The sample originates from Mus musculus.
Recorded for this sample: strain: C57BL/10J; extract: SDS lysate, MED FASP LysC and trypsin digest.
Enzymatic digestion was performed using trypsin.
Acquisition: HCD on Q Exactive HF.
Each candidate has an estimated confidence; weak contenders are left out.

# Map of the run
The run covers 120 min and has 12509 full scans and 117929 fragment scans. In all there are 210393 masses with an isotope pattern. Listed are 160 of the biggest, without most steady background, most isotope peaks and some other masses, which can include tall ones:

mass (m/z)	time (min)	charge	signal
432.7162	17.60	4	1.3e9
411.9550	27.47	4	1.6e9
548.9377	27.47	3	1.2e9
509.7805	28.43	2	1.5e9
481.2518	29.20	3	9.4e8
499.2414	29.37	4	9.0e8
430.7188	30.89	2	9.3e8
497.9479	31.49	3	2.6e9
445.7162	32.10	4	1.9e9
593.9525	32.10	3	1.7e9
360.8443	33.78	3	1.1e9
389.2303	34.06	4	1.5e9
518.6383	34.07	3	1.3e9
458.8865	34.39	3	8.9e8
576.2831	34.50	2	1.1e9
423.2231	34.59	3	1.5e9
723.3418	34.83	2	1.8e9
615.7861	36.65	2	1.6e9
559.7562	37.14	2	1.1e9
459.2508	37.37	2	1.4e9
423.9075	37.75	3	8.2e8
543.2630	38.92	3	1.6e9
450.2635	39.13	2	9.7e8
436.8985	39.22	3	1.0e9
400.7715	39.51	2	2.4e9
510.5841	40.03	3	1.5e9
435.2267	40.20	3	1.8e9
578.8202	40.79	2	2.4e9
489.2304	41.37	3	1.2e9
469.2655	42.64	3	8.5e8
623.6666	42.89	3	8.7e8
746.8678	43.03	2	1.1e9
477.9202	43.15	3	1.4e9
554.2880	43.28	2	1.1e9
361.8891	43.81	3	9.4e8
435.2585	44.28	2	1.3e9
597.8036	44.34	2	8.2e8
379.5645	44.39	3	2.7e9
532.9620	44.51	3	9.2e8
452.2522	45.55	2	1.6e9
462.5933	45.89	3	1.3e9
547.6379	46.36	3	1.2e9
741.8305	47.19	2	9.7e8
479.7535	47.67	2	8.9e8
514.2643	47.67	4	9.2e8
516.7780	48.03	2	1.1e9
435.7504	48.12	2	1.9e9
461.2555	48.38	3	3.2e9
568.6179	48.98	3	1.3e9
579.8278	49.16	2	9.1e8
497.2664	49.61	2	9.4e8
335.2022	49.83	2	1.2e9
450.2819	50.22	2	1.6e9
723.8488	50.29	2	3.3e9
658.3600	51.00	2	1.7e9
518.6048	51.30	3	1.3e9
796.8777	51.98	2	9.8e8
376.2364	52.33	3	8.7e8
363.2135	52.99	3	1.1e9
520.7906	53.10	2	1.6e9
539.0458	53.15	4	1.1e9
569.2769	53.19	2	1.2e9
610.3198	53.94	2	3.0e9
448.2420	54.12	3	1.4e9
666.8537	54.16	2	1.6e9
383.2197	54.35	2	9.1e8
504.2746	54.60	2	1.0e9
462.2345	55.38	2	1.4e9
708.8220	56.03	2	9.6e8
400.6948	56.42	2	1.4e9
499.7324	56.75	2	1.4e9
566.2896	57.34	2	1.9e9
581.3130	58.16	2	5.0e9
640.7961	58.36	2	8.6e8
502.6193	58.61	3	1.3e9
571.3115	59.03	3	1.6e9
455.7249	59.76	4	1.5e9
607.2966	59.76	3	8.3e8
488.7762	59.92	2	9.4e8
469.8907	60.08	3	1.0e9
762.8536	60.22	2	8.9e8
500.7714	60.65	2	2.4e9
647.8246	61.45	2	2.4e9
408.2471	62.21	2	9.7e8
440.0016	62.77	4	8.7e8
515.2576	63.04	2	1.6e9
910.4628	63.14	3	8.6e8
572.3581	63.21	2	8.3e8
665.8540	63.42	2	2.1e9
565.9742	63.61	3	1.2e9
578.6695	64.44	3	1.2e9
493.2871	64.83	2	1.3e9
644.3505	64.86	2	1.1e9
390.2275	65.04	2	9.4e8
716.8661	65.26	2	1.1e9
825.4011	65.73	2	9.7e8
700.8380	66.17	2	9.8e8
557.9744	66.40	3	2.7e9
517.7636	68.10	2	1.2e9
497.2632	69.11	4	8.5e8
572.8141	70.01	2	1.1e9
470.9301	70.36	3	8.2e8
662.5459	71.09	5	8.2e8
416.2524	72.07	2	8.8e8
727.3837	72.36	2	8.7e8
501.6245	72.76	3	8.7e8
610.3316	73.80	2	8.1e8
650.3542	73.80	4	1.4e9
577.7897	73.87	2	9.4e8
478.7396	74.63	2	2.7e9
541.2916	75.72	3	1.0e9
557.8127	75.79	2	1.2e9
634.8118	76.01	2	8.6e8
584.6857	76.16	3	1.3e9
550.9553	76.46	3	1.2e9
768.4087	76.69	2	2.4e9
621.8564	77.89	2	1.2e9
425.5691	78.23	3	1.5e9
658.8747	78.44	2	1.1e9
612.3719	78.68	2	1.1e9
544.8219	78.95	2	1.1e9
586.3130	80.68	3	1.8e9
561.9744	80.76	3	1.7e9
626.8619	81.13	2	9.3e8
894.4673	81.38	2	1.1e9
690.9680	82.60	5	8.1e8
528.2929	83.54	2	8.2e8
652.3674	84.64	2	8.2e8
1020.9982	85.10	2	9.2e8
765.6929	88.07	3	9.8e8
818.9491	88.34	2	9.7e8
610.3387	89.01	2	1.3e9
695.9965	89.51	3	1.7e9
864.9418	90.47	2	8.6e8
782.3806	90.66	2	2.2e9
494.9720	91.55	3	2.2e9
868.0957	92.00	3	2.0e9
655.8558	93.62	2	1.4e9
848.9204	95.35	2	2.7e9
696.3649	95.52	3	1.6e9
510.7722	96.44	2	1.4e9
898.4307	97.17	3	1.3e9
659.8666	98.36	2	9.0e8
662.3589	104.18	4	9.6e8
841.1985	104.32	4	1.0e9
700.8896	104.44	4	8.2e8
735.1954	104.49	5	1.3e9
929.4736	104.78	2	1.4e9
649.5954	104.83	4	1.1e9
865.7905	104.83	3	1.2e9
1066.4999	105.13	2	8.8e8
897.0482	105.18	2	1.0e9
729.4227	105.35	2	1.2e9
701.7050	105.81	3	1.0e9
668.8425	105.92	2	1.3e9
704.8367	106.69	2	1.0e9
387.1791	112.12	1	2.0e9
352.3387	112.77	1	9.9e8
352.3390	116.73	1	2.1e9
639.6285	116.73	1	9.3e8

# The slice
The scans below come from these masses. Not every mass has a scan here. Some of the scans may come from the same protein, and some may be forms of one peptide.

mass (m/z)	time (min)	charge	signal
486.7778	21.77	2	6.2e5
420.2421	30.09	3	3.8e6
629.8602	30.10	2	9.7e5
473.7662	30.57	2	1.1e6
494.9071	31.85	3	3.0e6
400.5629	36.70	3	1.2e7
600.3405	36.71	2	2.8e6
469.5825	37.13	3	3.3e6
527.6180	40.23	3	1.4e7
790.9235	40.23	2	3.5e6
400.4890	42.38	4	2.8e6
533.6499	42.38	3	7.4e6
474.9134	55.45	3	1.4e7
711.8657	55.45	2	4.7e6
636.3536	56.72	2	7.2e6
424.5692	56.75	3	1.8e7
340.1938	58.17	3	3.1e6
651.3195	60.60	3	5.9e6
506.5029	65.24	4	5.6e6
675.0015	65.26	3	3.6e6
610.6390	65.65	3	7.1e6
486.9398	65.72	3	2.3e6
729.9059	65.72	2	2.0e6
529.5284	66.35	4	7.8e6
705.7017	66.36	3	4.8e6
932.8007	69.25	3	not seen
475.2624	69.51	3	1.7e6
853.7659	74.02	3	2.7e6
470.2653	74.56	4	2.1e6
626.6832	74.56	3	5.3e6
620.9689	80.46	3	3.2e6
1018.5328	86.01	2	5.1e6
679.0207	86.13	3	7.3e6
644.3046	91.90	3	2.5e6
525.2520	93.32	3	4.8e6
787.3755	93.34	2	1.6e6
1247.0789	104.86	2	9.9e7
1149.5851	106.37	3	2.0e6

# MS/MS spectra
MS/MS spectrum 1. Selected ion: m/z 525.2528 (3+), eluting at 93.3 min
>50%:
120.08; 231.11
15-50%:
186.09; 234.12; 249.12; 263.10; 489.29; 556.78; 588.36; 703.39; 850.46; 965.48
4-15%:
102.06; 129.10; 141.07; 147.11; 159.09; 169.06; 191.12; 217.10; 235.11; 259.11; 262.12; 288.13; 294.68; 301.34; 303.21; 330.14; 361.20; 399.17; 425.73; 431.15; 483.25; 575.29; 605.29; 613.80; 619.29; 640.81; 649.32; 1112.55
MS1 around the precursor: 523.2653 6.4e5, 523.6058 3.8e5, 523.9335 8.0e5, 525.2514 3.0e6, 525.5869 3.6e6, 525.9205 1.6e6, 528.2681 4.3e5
Peptide call: EFANFDFDVWRK
Probability: 99%
Peak assignments:
- 102.06: a1
- 120.08: immonium F
- 129.10: y1-H2O
- 147.11: y1
- 159.09: immonium W
- 186.09: internal AN
- 234.12: internal NF-CO
- 235.11: internal FD-CO
- 249.12: a2
- 259.11: b2-H2O
- 262.12: internal NF
- 263.10: internal FD
- 294.68: y4++
- 303.21: y2
- 330.14: b3-H2O
- 425.73: y6++
- 483.25: y7++
- 489.29: y3
- 556.78: y8++
- 588.36: y4
- 605.29: y9-NH3++
- 613.80: y9++
- 640.81: y10-NH3++
- 649.32: y10++
- 703.39: y5
- 850.46: y6
- 965.48: y7
- 1112.55: y8

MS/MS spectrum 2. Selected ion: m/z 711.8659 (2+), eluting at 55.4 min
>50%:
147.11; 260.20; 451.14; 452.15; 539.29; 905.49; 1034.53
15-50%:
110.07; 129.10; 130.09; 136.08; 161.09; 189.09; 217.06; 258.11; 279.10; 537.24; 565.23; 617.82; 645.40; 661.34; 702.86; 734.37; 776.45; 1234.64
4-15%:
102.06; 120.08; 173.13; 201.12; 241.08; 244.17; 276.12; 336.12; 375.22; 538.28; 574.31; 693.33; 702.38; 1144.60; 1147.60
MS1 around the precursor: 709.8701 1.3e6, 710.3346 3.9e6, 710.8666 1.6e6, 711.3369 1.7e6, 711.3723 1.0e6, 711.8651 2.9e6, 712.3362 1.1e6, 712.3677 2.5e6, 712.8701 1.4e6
Peptide call: TSSLEEMTQRLK
Probability: 99%
Peak assignments:
- 102.06: immonium E
- 129.10: y1-H2O
- 130.09: y1-NH3
- 147.11: y1
- 161.09: a2
- 173.13: internal SL-CO
- 189.09: b2
- 201.12: internal SL
- 258.11: b3-H2O
- 260.20: y2
- 276.12: b3
- 574.31: y9++
- 617.82: y10++
- 645.40: y5
- 661.34: y11++
- 702.86: precursor-H2O++
- 776.45: y6
- 905.49: y7
- 1034.53: y8
- 1147.60: y9
- 1234.64: y10

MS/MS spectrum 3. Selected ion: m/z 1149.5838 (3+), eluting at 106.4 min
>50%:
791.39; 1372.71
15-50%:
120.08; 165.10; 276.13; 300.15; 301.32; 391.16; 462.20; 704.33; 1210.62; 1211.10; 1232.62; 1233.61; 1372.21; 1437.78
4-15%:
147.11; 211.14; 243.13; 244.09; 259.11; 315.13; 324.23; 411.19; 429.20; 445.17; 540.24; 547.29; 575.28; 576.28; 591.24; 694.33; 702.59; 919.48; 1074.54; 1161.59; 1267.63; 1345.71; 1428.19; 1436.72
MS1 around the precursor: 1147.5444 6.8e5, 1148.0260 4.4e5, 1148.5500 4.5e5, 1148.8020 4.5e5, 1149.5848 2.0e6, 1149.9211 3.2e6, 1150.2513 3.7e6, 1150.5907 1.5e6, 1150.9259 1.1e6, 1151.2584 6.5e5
Peptide call: FQDALEPLLSWLTDTEELIANQKPPSAEYK
Probability: 90%
Peak assignments:
- 120.08: immonium F
- 147.11: y1
- 211.14: internal PL
- 243.13: internal LE
- 244.09: internal QD
- 259.11: b2-NH3
- 276.13: b2
- 300.15: internal DAL
- 315.13: internal QDA
- 324.23: internal PLL
- 391.16: b3
- 429.20: internal DALE
- 445.17: b4-NH3
- 462.20: b4
- 547.29: a5
- 575.28: b5
- 694.33: y6
- 704.33: b6
- 791.39: y7
- 919.48: y8
- 1161.59: y10
- 1210.62: y21++
- 1232.62: y11
- 1345.71: y12
- 1372.21: y24++
- 1372.71: y24++ isotope
- 1428.19: y25-NH3++
- 1436.72: y25++

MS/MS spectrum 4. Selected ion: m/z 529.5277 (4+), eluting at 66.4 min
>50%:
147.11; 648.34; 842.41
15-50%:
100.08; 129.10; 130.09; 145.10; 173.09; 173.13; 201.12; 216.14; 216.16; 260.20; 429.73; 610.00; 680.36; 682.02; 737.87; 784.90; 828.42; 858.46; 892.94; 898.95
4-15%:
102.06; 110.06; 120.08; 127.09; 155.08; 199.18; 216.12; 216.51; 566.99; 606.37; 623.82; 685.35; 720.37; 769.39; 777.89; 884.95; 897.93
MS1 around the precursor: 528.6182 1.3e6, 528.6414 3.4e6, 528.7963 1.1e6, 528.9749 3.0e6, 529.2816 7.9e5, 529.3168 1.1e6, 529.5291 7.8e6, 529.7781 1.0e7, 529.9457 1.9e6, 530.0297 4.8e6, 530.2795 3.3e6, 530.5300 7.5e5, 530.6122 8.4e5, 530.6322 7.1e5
Peptide call: ATDETDRDIIREPLTELK
Probability: 90%
Peak assignments:
- 102.06: immonium E
- 129.10: y1-H2O
- 130.09: y1-NH3
- 145.10: a2
- 147.11: y1
- 155.08: b2-H2O
- 173.09: b2
- 260.20: y2
- 566.99: y14+++
- 606.37: y10++
- 610.00: y15+++
- 648.34: y16+++
- 682.02: y17+++

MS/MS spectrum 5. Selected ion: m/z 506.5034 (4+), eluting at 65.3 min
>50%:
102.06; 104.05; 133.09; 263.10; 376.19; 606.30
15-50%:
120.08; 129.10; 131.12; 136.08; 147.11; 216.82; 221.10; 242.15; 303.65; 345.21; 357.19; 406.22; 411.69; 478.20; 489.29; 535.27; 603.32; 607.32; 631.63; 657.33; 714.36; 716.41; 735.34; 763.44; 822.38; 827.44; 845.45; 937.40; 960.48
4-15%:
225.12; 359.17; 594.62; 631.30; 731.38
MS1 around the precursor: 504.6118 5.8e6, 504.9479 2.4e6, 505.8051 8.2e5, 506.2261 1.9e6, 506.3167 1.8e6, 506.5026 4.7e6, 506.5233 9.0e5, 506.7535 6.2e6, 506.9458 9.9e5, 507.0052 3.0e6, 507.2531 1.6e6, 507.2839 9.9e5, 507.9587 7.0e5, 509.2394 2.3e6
Peptide call: IQALRFDIEDSEAECRK
Probability: 99%
Peak assignments:
- 102.06: immonium E
- 120.08: immonium F
- 129.10: y1-H2O
- 147.11: y1
- 225.12: b2-NH3
- 242.15: b2
- 303.65: y5++
- 359.17: y6-H2O++
- 376.19: internal FDI
- 406.22: y3
- 411.69: y7++
- 535.27: y4
- 594.62: y15+++
- 606.30: y5
- 735.34: y6
- 822.38: y7
- 827.44: b7-NH3
- 937.40: y8

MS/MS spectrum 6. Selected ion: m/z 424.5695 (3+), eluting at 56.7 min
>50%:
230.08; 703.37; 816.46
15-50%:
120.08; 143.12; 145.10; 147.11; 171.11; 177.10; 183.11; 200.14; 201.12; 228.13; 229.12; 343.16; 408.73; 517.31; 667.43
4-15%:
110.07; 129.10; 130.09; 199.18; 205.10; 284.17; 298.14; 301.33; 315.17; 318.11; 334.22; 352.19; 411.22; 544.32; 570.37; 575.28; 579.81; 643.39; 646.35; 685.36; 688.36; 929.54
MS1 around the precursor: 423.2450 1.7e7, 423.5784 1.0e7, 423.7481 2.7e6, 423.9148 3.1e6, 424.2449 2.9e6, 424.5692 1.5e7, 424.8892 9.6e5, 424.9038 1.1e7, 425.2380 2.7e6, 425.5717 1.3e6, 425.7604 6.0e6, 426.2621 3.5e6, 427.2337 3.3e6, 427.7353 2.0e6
Peptide call: LDNLLGEVRDK
Probability: 99%
Peak assignments:
- 129.10: y1-H2O
- 130.09: y1-NH3
- 143.12: internal LG-CO
- 147.11: y1
- 171.11: internal LG
- 200.14: internal NL-CO
- 201.12: a2
- 228.13: internal NL
- 229.12: b2
- 230.08: internal DN
- 315.17: a3
- 343.16: b3
- 352.19: y6++
- 408.73: y7++
- 517.31: y4
- 579.81: y10++
- 646.35: y5
- 685.36: y6-H2O
- 703.37: y6
- 816.46: y7
- 929.54: y8

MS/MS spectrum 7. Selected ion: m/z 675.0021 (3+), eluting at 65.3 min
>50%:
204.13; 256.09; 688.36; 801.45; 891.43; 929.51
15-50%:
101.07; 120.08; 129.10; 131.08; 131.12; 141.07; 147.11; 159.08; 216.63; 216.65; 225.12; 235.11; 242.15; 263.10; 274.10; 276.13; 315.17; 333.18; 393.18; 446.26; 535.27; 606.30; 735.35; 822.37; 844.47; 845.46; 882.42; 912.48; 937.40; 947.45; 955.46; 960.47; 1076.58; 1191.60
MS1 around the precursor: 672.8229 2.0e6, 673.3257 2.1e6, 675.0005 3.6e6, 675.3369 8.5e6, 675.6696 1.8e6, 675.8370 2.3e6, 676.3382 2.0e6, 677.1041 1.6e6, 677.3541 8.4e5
The same neutral mass as scan 5, at another charge and at about the same time. Shared peaks include that scan's b2, y1, y4, y5, y6, y7 and y8.
Peptide call: IQALRFDIEDSEAECRK
Probability: 99%
Peak assignments:
- 101.07: immonium Q
- 120.08: immonium F
- 129.10: y1-H2O
- 147.11: y1
- 225.12: b2-NH3
- 242.15: b2
- 535.27: y4
- 606.30: y5
- 735.35: y6
- 822.37: y7
- 844.47: b7
- 882.42: y15-H2O++
- 891.43: y15++
- 937.40: y8
- 955.46: y16++

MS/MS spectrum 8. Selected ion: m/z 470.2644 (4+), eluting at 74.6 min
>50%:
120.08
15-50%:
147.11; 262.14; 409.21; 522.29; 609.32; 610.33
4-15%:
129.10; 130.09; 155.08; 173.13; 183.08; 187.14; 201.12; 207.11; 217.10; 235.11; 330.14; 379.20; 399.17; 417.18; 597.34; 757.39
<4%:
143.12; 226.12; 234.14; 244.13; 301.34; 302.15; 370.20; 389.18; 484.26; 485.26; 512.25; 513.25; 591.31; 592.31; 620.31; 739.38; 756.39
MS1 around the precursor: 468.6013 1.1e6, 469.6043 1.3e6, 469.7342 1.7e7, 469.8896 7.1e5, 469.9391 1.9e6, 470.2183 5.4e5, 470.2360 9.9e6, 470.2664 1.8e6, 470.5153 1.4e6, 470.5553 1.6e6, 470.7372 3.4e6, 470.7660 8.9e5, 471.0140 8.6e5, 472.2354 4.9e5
Peptide call: VAQRIAQLQEALLHCGK
Probability: 60%
Peak assignments:
- 129.10: y1-H2O
- 130.09: y1-NH3
- 143.12: a2
- 147.11: y1

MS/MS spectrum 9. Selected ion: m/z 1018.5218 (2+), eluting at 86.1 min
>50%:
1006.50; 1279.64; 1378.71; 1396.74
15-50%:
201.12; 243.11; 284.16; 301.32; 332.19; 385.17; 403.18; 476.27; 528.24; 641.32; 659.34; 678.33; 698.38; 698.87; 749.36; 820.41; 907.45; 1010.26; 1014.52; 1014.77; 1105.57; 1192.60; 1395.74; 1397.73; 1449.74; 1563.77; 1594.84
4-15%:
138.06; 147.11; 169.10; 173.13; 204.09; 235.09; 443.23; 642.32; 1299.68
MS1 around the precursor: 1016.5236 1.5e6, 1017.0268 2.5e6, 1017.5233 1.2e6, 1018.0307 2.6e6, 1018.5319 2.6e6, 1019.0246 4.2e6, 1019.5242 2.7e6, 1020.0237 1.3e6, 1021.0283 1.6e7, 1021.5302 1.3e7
Peptide call: unknown

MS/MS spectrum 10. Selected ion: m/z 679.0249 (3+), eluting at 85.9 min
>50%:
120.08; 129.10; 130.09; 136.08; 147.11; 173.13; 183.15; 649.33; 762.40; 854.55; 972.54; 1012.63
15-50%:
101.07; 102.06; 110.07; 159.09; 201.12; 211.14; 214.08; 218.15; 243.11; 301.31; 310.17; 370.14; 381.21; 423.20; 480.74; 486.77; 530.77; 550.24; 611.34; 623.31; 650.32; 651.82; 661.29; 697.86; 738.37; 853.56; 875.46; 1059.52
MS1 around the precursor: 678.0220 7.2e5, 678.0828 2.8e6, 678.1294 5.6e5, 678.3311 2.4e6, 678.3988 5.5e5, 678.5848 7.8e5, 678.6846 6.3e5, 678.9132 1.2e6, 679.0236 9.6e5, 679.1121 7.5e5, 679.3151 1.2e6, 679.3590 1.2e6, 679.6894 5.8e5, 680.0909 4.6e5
Peptide call: SLNQPTPPPMPILSQSEAK
Probability: 90%
Peak assignments:
- 101.07: immonium Q
- 102.06: immonium E
- 129.10: y1-H2O
- 130.09: y1-NH3
- 147.11: y1
- 173.13: a2
- 201.12: b2
- 218.15: y2
- 423.20: internal PPPM
- 486.77: y9++
- 623.31: b6-H2O
- 697.86: y13++
- 738.37: b7
- 762.40: y7
- 972.54: y9

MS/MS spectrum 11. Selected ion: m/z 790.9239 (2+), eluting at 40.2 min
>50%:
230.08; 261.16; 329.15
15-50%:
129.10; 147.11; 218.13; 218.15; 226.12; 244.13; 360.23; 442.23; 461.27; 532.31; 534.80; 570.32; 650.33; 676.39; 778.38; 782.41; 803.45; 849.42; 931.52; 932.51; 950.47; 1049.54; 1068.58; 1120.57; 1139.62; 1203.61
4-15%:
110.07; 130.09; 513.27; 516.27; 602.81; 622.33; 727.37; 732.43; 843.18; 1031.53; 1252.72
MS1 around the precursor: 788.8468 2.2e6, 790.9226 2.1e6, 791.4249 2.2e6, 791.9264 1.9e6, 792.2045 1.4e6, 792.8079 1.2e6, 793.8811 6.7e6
Peptide call: NDVLAHQATVATVNK
Probability: 99%
Peak assignments:
- 110.07: immonium H
- 129.10: y1-H2O
- 130.09: y1-NH3
- 147.11: y1
- 230.08: b2
- 244.13: y2-NH3
- 261.16: y2
- 329.15: b3
- 360.23: y3
- 442.23: b4
- 461.27: y4
- 513.27: b5
- 516.27: b10-H2O++
- 532.31: y5
- 534.80: y10++
- 570.32: y11++
- 622.33: a6
- 650.33: b6
- 676.39: y13++
- 732.43: y7
- 778.38: b7
- 782.41: precursor-NH3++
- 803.45: y8
- 849.42: b8
- 931.52: y9
- 950.47: b9
- 1031.53: b10-H2O
- 1049.54: b10
- 1068.58: y10
- 1120.57: b11
- 1139.62: y11
- 1203.61: b12-H2O

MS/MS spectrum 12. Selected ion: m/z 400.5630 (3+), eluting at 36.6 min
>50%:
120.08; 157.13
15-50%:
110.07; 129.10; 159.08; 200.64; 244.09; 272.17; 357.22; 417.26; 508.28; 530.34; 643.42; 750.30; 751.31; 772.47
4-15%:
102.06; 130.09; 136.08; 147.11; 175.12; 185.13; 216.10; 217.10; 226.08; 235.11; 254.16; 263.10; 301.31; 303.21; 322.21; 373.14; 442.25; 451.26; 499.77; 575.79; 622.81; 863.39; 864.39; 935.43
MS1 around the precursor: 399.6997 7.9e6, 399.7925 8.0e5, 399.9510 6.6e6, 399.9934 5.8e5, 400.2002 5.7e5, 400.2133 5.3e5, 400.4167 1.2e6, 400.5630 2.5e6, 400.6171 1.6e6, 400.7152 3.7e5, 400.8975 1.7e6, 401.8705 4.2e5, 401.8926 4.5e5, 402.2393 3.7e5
Peptide call: ALNEEIINRK
Probability: 99%
Peak assignments:
- 102.06: immonium E
- 129.10: y1-H2O
- 130.09: y1-NH3
- 147.11: y1
- 157.13: a2
- 185.13: b2
- 303.21: y2
- 322.21: y5++
- 373.14: internal NEE
- 417.26: y3
- 442.25: y7-H2O++
- 451.26: y7++
- 499.77: y8-NH3++
- 508.28: y8++
- 530.34: y4
- 643.42: y5
- 772.47: y6

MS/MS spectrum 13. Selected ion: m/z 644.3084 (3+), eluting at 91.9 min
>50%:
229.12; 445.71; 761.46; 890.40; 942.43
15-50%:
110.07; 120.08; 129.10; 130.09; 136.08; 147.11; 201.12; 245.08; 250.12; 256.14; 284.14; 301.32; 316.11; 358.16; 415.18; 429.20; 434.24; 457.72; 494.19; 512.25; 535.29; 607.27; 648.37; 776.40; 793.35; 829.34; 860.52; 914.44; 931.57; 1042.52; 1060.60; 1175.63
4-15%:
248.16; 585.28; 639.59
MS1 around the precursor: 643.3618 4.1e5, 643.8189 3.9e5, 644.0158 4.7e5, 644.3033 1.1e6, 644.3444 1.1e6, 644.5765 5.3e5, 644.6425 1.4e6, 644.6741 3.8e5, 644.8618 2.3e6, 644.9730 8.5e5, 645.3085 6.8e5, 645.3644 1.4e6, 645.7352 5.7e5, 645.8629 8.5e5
Peptide call: YQGHVEDLVPWIDECK
Probability: 90%
Peak assignments:
- 110.07: immonium H
- 129.10: y1-H2O
- 130.09: y1-NH3
- 136.08: immonium Y
- 147.11: y1
- 245.08: internal ED
- 250.12: y2
- 284.14: b5-H2O++
- 415.18: b7++
- 445.71: y7++
- 494.19: y4
- 512.25: b9-H2O++
- 585.28: b5
- 607.27: y5
- 793.35: y6
- 829.34: b7
- 890.40: y7
- 942.43: b8
Probably mixed in: IDEAVLITWTK/2 at m/z 644.86, with b2 229.12, y2 248.16, b3 358.16, b4 429.20, y3 434.24, y4 535.29, y5 648.37, y6 761.46, y7 860.52, y8 931.57, y9 1060.60, y10 1175.63

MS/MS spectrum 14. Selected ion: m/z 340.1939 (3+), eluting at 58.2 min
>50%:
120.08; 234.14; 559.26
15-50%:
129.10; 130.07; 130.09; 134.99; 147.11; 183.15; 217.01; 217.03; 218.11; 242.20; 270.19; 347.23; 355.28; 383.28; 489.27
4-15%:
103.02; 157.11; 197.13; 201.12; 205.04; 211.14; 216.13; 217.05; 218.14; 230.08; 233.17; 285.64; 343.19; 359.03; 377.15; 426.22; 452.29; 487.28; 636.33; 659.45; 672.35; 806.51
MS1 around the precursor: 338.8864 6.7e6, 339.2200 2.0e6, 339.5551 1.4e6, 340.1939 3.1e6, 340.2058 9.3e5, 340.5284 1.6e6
Peptide call: RWTDLLSK
Probability: 99%
Peak assignments:
- 129.10: y1-H2O
- 130.09: y1-NH3
- 147.11: y1
- 216.13: y2-H2O
- 234.14: y2
- 343.19: b2
- 347.23: y3
- 426.22: b3-H2O
- 559.26: b4
- 672.35: b5

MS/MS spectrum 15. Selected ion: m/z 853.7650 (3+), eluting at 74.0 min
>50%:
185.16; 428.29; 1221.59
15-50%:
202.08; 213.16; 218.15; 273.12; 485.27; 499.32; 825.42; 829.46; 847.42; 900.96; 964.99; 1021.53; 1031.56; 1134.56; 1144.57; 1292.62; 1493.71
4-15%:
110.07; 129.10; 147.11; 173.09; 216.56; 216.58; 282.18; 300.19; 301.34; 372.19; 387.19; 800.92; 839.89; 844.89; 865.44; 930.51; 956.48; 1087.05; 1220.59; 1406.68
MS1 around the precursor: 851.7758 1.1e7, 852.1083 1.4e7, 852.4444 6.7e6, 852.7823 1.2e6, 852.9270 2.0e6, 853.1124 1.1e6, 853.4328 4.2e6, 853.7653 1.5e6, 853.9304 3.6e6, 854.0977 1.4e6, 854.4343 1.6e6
Peptide call: ATVDMLQAEGGRIAQSAELADREK
Probability: 90%
Peak assignments:
- 129.10: y1-H2O
- 147.11: y1
- 173.09: b2
- 387.19: b4
- 800.92: y15++
- 865.44: y16++
- 900.96: y17++
- 956.48: y18-NH3++
- 964.99: y18++
- 1021.53: y19++
- 1087.05: y20++
- 1144.57: y21++

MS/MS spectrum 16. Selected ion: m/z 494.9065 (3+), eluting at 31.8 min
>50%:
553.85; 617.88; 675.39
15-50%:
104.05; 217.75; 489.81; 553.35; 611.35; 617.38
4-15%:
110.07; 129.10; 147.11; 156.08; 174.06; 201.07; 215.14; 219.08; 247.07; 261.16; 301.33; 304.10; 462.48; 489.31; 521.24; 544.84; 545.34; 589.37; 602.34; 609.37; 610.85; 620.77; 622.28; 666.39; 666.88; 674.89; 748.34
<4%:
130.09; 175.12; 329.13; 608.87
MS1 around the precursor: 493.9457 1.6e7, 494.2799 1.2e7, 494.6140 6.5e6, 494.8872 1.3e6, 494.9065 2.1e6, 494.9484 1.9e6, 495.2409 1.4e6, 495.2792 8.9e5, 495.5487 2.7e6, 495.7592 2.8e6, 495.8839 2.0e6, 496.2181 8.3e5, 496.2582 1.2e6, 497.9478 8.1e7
Peptide call: QRVSSSCLTMENK
Probability: 90%
Peak assignments:
- 104.05: immonium M
- 129.10: y1-H2O
- 130.09: y1-NH3
- 147.11: y1
- 261.16: y2
- 521.24: y4
- 622.28: y5
- 748.34: b7

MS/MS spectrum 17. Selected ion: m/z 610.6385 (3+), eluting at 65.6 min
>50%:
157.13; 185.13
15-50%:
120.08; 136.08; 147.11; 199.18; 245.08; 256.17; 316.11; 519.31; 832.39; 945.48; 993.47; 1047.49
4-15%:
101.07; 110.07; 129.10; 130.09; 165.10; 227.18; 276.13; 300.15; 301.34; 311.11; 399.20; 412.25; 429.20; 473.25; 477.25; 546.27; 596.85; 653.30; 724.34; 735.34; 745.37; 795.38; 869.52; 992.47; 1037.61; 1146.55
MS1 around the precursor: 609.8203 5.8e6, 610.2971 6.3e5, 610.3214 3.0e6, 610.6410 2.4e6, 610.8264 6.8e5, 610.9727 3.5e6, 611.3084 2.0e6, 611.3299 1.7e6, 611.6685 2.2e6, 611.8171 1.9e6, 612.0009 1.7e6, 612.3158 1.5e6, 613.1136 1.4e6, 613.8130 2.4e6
Peptide call: ALALDEAVSQSAQFHDK
Probability: 99%
Peak assignments:
- 101.07: immonium Q
- 110.07: immonium H
- 120.08: immonium F
- 129.10: y1-H2O
- 130.09: y1-NH3
- 147.11: y1
- 157.13: a2
- 185.13: b2
- 245.08: internal DE
- 256.17: b3
- 276.13: internal QF
- 300.15: internal ALD
- 316.11: internal DEA
- 399.20: y3
- 429.20: internal ALDE
- 546.27: y4
- 745.37: y6
- 832.39: y7
- 1047.49: y9
- 1146.55: y10

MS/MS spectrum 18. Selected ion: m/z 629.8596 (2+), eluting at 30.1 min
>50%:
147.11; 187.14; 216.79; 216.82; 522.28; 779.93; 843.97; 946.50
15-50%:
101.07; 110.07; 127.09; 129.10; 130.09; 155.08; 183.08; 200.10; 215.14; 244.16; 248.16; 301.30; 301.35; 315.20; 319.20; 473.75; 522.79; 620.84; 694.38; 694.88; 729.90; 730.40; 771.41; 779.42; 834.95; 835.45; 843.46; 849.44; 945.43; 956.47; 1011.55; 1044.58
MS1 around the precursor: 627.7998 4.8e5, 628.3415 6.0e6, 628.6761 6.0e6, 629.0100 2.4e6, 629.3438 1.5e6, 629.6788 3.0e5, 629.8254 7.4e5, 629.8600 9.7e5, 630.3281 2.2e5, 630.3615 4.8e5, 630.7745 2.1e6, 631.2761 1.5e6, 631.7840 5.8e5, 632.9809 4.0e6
Peptide call: TLEQARQLATK
Probability: 90%
Peak assignments:
- 101.07: immonium Q
- 129.10: y1-H2O
- 130.09: y1-NH3
- 147.11: y1
- 187.14: a2
- 215.14: b2
- 248.16: y2
- 319.20: y3
- 522.79: y9++
- 620.84: precursor-H2O++
- 1011.55: b9
- 1044.58: y9

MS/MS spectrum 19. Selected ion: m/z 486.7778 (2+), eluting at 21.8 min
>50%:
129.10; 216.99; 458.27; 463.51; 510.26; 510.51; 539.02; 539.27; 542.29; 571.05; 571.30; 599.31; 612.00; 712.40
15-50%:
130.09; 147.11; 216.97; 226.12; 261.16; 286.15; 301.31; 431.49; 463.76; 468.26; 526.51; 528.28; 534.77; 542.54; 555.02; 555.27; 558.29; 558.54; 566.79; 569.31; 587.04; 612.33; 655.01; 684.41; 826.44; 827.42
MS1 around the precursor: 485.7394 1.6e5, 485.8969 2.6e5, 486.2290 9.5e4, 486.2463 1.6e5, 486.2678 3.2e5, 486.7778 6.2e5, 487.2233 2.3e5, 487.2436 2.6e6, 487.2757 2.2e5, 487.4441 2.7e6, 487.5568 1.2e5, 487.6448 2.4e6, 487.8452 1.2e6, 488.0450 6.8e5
Peptide call: RELEALNK
Probability: 99%
Peak assignments:
- 129.10: y1-H2O
- 130.09: y1-NH3
- 147.11: y1
- 261.16: y2
- 286.15: b2
- 510.26: b4-H2O
- 528.28: b4
- 599.31: b5
- 684.41: a6
- 712.40: b6
- 826.44: b7

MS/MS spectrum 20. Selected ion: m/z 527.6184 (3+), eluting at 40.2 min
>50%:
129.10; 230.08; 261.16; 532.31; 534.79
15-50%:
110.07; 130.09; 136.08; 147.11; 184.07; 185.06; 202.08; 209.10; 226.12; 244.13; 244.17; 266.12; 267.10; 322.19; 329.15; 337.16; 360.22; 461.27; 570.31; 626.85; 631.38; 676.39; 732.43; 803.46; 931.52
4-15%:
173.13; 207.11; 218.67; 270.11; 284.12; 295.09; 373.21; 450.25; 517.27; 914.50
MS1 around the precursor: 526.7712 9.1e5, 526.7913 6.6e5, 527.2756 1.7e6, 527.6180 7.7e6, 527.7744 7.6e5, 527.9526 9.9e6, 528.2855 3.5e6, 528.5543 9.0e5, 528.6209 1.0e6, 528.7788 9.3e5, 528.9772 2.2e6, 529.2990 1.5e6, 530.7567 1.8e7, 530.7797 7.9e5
The same neutral mass as scan 11, in a different charge state and at about the same time. The peaks in common include scan 11's y4, y5, y7, y8, y9, y10++, y11++ and y13++.
Peptide call: NDVLAHQATVATVNK
Probability: 99%
Peak assignments:
- 110.07: immonium H
- 129.10: y1-H2O
- 130.09: y1-NH3
- 147.11: y1
- 202.08: a2
- 209.10: internal AH
- 230.08: b2
- 244.13: y2-NH3
- 261.16: y2
- 266.12: internal HQ
- 322.19: internal LAH
- 329.15: b3
- 337.16: internal AHQ
- 360.22: y3
- 373.21: internal TVAT
- 450.25: internal LAHQ
- 461.27: y4
- 532.31: y5
- 534.79: y10++
- 570.31: y11++
- 626.85: y12++
- 676.39: y13++
- 732.43: y7
- 803.46: y8
- 914.50: y9-NH3
- 931.52: y9

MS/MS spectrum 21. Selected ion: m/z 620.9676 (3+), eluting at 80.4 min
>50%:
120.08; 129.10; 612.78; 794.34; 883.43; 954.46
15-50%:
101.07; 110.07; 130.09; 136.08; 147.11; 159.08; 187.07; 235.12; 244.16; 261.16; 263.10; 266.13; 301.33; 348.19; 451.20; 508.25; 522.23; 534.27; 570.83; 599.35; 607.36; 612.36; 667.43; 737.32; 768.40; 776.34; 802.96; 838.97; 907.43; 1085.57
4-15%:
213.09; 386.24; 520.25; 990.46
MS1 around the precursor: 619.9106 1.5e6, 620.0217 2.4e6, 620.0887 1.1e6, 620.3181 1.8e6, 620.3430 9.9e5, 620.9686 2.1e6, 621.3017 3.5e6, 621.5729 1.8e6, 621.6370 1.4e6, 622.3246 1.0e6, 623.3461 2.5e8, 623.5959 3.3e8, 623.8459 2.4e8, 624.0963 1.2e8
Peptide call: HQLEIFDALGSQACSNK
Probability: 99%
Peak assignments:
- 101.07: immonium Q
- 110.07: immonium H
- 120.08: immonium F
- 129.10: y1-H2O
- 130.09: y1-NH3
- 147.11: y1
- 159.08: internal DA-CO
- 187.07: internal DA
- 261.16: y2
- 263.10: internal FD
- 266.13: b2
- 348.19: y3
- 451.20: y4
- 508.25: b4
- 522.23: y5
- 534.27: b9++
- 737.32: y7
- 768.40: b6
- 776.34: y8-H2O
- 794.34: y8
- 883.43: b7
- 907.43: y9
- 954.46: b8

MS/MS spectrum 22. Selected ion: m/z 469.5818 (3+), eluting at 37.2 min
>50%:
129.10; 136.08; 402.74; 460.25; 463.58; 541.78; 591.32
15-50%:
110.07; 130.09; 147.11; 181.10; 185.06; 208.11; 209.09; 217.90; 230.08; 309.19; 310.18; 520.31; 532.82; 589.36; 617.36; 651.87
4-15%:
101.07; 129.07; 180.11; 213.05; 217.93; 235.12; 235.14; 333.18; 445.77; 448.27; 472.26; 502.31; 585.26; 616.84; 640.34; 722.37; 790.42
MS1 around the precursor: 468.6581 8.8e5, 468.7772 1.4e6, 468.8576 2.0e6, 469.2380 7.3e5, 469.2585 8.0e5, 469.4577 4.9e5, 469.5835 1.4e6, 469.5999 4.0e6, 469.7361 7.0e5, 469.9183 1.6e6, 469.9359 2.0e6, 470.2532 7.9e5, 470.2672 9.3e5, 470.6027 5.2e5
Peptide call: QPVYDTTIRTGR
Probability: 90%
Peak assignments:
- 101.07: a1
- 136.08: immonium Y
- 208.11: b2-H2O
- 209.09: b2-NH3
- 402.74: y7++
- 460.25: y8++
- 463.58: precursor-H2O+++
- 472.26: y4-NH3
- 541.78: y9++
- 585.26: b5-H2O
- 591.32: y10++

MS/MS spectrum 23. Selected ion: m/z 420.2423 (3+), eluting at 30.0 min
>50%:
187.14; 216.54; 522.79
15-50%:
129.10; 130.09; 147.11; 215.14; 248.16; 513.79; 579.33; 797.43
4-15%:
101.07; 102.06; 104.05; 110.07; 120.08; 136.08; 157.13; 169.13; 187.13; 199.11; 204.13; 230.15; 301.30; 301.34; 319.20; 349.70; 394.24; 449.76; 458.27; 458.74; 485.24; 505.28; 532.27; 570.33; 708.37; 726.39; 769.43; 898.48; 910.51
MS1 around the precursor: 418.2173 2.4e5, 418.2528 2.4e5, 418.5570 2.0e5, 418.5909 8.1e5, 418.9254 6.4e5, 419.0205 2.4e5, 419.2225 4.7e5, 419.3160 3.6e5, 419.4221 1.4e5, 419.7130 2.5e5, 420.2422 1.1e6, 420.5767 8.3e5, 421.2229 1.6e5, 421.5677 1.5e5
The same neutral mass as scan 18, at another charge and at about the same time. The peaks in common include scan 18's b2, y1, y2, y3 and y9++.
Peptide call: TLEQARQLATK
Probability: 99%
Peak assignments:
- 101.07: immonium Q
- 102.06: immonium E
- 129.10: y1-H2O
- 130.09: y1-NH3
- 147.11: y1
- 187.14: a2
- 215.14: b2
- 230.15: y2-H2O
- 248.16: y2
- 319.20: y3
- 394.24: y7++
- 449.76: y8-NH3++
- 458.27: y8++
- 485.24: internal EQAR
- 513.79: y9-H2O++
- 522.79: y9++
- 570.33: y10-H2O++
- 579.33: y10++

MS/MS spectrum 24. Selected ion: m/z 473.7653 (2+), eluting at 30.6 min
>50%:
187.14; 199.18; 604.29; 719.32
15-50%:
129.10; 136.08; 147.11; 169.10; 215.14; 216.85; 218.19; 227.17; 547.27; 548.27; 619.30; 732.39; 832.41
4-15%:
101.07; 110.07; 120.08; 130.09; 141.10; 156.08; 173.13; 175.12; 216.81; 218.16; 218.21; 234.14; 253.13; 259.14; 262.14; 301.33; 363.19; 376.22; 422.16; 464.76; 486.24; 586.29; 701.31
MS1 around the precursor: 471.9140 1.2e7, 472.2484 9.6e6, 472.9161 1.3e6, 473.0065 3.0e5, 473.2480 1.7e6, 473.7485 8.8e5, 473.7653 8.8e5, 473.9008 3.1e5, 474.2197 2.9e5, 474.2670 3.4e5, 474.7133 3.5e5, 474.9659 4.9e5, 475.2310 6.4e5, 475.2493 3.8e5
Peptide call: TLLAGDTQK
Probability: 99%
Peak assignments:
- 101.07: immonium Q
- 129.10: y1-H2O
- 130.09: y1-NH3
- 147.11: y1
- 187.14: a2
- 215.14: b2
- 376.22: y3
- 464.76: precursor-H2O++
- 548.27: y5
- 619.30: y6
- 732.39: y7
Probably mixed in: LLDGPSTDK/2 at m/z 473.25, with b2 227.17, y2 262.14, y3 363.19, y5 547.27, y6 604.29, y7 719.32, y8 832.41

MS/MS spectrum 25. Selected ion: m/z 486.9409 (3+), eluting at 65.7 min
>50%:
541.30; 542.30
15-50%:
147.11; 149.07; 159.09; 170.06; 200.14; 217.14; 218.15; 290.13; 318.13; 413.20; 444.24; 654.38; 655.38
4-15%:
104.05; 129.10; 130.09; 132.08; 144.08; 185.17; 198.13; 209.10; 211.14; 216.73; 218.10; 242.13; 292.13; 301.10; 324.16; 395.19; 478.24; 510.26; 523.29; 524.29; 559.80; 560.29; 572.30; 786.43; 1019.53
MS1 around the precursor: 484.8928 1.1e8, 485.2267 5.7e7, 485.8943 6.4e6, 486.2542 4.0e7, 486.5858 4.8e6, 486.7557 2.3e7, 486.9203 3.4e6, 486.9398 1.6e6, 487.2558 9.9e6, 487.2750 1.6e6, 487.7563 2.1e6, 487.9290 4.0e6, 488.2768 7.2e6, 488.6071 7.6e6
Peptide call: NLLVSVQSRWEK
Probability: 90%
Peak assignments:
- 129.10: y1-H2O
- 130.09: y1-NH3
- 147.11: y1
- 159.09: immonium W
- 200.14: a2
- 510.26: y8++
- 559.80: y9++
- 1019.53: y8

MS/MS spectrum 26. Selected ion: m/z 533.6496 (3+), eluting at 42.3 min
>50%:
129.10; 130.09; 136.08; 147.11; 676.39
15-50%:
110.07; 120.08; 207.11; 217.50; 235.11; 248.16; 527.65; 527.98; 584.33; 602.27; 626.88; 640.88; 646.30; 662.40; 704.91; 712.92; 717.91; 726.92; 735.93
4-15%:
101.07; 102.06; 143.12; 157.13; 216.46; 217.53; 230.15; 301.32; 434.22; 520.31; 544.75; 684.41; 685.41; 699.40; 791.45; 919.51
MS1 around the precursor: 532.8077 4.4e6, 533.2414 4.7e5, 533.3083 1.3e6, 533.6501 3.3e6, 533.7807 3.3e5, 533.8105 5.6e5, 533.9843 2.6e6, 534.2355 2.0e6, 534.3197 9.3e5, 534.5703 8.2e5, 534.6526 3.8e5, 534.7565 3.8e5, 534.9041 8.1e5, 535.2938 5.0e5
Peptide call: ALRTLEQARQLATK
Probability: 90%
Peak assignments:
- 101.07: immonium Q
- 102.06: immonium E
- 129.10: y1-H2O
- 130.09: y1-NH3
- 147.11: y1
- 157.13: a2
- 230.15: y2-H2O
- 248.16: y2
- 520.31: b9++
- 527.65: precursor-H2O+++
- 527.98: precursor-H2O+++ isotope
- 584.33: b10++
- 640.88: b11++
- 676.39: b12++
- 684.41: b6
- 717.91: b13-H2O++
- 726.92: b13++

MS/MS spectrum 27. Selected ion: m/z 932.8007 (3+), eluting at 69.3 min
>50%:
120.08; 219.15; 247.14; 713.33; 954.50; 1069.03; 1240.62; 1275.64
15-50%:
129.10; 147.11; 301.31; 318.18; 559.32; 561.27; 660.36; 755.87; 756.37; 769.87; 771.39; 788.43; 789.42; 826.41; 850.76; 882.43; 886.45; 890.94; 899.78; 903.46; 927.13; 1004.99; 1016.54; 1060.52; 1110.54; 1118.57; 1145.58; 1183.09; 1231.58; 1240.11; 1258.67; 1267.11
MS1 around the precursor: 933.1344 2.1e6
Peptide call: VFANEVNDHRDQIIELDQTGNQLK
Probability: 99%
Peak assignments:
- 120.08: immonium F
- 129.10: y1-H2O
- 147.11: y1
- 219.15: a2
- 247.14: b2
- 318.18: b3
- 559.32: y5
- 561.27: b5
- 713.33: b12++
- 756.37: b7-H2O
- 769.87: b13++
- 788.43: y7
- 826.41: b14++
- 850.76: y22+++
- 882.43: b15-NH3++
- 890.94: b15++
- 899.78: y23+++
- 903.46: y8
- 927.13: precursor-NH3+++
- 954.50: y16++
- 1004.99: b17++
- 1016.54: y9
- 1060.52: b18-NH3++
- 1069.03: b18++
- 1110.54: b19-H2O++
- 1118.57: y19++
- 1145.58: y10
- 1183.09: y20++
- 1231.58: y21-NH3++
- 1240.11: y21++
- 1240.62: y21++ isotope
- 1258.67: y11
- 1267.11: y22-NH3++
- 1275.64: y22++

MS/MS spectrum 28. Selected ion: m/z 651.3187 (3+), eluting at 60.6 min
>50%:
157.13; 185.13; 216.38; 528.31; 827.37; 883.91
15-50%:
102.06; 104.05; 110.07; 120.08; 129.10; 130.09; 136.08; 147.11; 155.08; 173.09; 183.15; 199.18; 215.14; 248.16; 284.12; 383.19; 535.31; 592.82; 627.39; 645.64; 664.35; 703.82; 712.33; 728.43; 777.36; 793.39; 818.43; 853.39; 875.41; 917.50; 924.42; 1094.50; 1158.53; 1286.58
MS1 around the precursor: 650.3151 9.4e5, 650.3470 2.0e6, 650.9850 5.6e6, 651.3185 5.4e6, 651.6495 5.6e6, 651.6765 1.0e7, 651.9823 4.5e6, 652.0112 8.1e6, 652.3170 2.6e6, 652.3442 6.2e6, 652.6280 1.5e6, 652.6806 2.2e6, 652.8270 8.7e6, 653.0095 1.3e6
Peptide call: ALITEHQSFMEEMTRK at M+1
Probability: 99%
Peak assignments:
- 102.06: immonium E
- 104.05: immonium M
- 110.07: immonium H
- 120.08: immonium F
- 129.10: y1-H2O
- 130.09: y1-NH3
- 147.11: y1
- 157.13: a2
- 185.13: b2
- 215.14: internal IT
- 535.31: y4
- 664.35: y5
- 703.82: y11-NH3++
- 712.33: y11++
- 793.39: y6
- 827.37: y13++
- 883.91: y14++
- 924.42: y7
- 1158.53: y9
- 1286.58: y10

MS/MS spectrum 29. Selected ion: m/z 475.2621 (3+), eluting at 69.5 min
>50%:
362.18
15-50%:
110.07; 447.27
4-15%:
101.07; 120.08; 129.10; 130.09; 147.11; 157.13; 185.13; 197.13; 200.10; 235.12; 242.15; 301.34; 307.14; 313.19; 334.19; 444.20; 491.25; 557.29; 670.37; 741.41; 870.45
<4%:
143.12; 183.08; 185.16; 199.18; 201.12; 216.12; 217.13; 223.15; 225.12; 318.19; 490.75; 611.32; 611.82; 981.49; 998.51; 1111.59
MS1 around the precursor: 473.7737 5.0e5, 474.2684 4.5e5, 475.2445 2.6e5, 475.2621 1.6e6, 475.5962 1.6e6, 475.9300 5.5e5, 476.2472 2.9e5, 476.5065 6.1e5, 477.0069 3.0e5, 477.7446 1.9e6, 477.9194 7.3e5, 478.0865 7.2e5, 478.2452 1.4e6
Peptide call: IAQLQEALLHCGK
Probability: 99%
Peak assignments:
- 101.07: immonium Q
- 110.07: immonium H
- 129.10: y1-H2O
- 130.09: y1-NH3
- 147.11: y1
- 157.13: a2
- 185.13: b2
- 307.14: y3
- 313.19: b3
- 444.20: y4
- 490.75: y9-H2O++
- 491.25: y9-NH3++
- 557.29: y5
- 611.32: y11-H2O++
- 611.82: y11-NH3++
- 670.37: y6
- 741.41: y7
- 870.45: y8
- 981.49: y9-NH3
- 998.51: y9
- 1111.59: y10

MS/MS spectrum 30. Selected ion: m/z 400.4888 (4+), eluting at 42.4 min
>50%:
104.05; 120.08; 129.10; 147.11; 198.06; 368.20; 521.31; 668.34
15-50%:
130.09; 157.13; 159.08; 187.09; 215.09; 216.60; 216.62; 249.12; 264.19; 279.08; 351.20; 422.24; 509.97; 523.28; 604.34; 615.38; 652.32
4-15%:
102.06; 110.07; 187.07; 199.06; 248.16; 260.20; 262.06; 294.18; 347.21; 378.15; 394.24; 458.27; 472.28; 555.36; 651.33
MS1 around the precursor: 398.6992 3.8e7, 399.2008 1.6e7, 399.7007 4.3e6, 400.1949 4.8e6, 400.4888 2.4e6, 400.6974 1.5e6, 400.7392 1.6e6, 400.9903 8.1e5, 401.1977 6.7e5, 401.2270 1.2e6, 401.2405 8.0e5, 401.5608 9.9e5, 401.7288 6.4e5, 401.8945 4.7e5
Relative to scan 23, the neutral mass is about 340.22 Da heavier. Recurring here: scan 23's y1, y2, y7++ and y8++. Moved by the same mass: that scan's b2 to 555.36 (b5 here).
Peptide call: ALRTLEQARQLATK
Probability: 99%
Peak assignments:
- 102.06: immonium E
- 129.10: y1-H2O
- 130.09: y1-NH3
- 147.11: y1
- 157.13: a2
- 248.16: y2
- 347.21: b9+++
- 394.24: y7++
- 458.27: y8++
- 472.28: y12+++
- 509.97: y13+++
- 555.36: b5
Probably mixed in: MM[Oxidation]VAGFK/2 at m/z 400.20, with b2 279.08, y2 294.18, y3 351.20, b3 378.15, y4 422.24, y5 521.31, y6 668.34

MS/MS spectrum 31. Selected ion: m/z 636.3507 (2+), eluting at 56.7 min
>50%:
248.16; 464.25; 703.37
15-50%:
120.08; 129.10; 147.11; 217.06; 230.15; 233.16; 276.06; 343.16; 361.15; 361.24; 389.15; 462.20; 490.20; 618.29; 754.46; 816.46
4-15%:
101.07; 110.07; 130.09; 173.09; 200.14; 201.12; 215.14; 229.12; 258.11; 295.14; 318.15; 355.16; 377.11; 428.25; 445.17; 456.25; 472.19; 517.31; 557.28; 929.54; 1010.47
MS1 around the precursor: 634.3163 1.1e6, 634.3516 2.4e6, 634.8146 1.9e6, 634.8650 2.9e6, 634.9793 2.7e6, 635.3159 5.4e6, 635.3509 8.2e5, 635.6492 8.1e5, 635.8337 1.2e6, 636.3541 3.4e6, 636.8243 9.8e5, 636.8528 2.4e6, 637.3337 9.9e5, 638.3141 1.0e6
The same neutral mass as scan 6, at another charge and at about the same time. The peaks in common include that scan's b2, b3, y1, y4, y6, y7 and y8.
Peptide call: LDNLLGEVRDK
Probability: 99%
Peak assignments:
- 129.10: y1-H2O
- 130.09: y1-NH3
- 147.11: y1
- 201.12: a2
- 229.12: b2
- 343.16: b3
- 428.25: a4
- 456.25: b4
- 517.31: y4
- 703.37: y6
- 816.46: y7
- 929.54: y8

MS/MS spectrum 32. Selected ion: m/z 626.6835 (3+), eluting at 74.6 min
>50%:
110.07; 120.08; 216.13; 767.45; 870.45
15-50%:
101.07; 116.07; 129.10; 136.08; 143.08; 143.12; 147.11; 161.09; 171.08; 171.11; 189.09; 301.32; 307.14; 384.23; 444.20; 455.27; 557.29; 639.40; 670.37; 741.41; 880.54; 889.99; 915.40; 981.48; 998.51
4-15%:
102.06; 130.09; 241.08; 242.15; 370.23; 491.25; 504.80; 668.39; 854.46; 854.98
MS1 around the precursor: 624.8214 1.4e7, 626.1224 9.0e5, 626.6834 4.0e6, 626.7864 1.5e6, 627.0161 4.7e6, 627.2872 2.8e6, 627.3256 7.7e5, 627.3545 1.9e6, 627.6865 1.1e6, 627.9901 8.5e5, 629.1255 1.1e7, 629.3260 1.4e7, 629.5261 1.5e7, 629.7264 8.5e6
Compared with scan 29, the neutral mass is about 454.26 Da heavier. Recurring here: scan 29's y1, y3, y4, y5, y6, y7, y8 and y9. Shifted by that mass: that scan's b2 to 639.40 (b6 here), b3 to 767.45 (b7 here).
Peptide call: VAQRIAQLQEALLHCGK
Probability: 99%
Peak assignments:
- 101.07: immonium Q
- 102.06: immonium E
- 110.07: immonium H
- 129.10: y1-H2O
- 130.09: y1-NH3
- 143.12: a2
- 147.11: y1
- 171.11: b2
- 241.08: internal HC
- 242.15: internal QL
- 307.14: y3
- 384.23: b7++
- 444.20: y4
- 455.27: b4
- 491.25: y9-NH3++
- 504.80: b9++
- 557.29: y5
- 639.40: b6
- 670.37: y6
- 741.41: y7
- 767.45: b7
- 854.46: y15++
- 870.45: y8
- 880.54: b8
- 889.99: y16++
- 981.48: y9-NH3
- 998.51: y9

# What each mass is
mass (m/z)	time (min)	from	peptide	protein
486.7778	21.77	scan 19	RELEALNK	Macf1
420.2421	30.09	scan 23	TLEQARQLATK	Macf1
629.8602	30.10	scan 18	TLEQARQLATK	Macf1
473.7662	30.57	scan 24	TLLAGDTQK	Macf1
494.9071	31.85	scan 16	QRVSSSCLTMENK	Macf1
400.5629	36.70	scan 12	ALNEEIINRK	Macf1
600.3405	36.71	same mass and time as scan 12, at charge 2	ALNEEIINRK	Macf1
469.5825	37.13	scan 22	QPVYDTTIRTGR	Macf1
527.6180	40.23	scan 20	NDVLAHQATVATVNK	Macf1
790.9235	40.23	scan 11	NDVLAHQATVATVNK	Macf1
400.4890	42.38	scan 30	ALRTLEQARQLATK	Macf1
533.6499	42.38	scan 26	ALRTLEQARQLATK	Macf1
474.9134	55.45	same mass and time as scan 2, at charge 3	TSSLEEMTQRLK	Macf1
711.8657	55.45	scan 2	TSSLEEMTQRLK	Macf1
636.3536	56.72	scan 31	LDNLLGEVRDK	Macf1
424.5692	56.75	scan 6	LDNLLGEVRDK	Macf1
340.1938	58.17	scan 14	RWTDLLSK	Macf1
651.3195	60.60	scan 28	ALITEHQSFMEEMTRK at M+1	Macf1
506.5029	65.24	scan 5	IQALRFDIEDSEAECRK	Macf1
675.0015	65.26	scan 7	IQALRFDIEDSEAECRK	Macf1
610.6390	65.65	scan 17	ALALDEAVSQSAQFHDK	Macf1
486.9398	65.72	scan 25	NLLVSVQSRWEK	Macf1
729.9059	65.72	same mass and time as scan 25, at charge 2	NLLVSVQSRWEK	Macf1
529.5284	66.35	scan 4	ATDETDRDIIREPLTELK	Macf1
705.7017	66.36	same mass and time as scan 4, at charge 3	ATDETDRDIIREPLTELK	Macf1
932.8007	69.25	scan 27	VFANEVNDHRDQIIELDQTGNQLK	Macf1
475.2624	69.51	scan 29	IAQLQEALLHCGK	Macf1
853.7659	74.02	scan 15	ATVDMLQAEGGRIAQSAELADREK	Macf1
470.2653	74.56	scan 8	VAQRIAQLQEALLHCGK (uncertain)	Macf1, if the peptide is right
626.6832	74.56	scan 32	VAQRIAQLQEALLHCGK	Macf1
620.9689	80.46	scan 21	HQLEIFDALGSQACSNK	Macf1
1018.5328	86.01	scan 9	unknown	-
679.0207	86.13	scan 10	SLNQPTPPPMPILSQSEAK	Macf1
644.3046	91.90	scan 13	YQGHVEDLVPWIDECK	Macf1
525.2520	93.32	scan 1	EFANFDFDVWRK	Macf1
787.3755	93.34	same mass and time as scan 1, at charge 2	EFANFDFDVWRK	Macf1
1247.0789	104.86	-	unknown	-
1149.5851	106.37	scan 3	FQDALEPLLSWLTDTEELIANQKPPSAEYK	Macf1

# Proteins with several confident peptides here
- Scans 1, 2, 3, 4, 5, 6, 7, 10, 11, 12, 13, 14, 15, 16, 17, 18, 19, 20, 21, 22, 23, 24, 25, 26, 27, 28, 29, 30, 31 and 32: 25 peptides of Microtubule-actin cross-linking factor 1, isoforms 1/2/3/4 (Macf1, Q9QXZ0). These scans cover residues 4872-4887, 4966-4977, 4995-5011, 5069-5081, 5133-5149, 5164-5171, 5291-5337, 5358-5381, 5392-5399, 5457-5466, 5512-5525, 5839-5855, 6140-6157, 6227-6241, 6443-6466, 6479-6490, 6561-6572, 6578-6597, 6874-6889, 6923-6941 and 6982-6993 of its 7354 residues. Scan 8 may belong here too.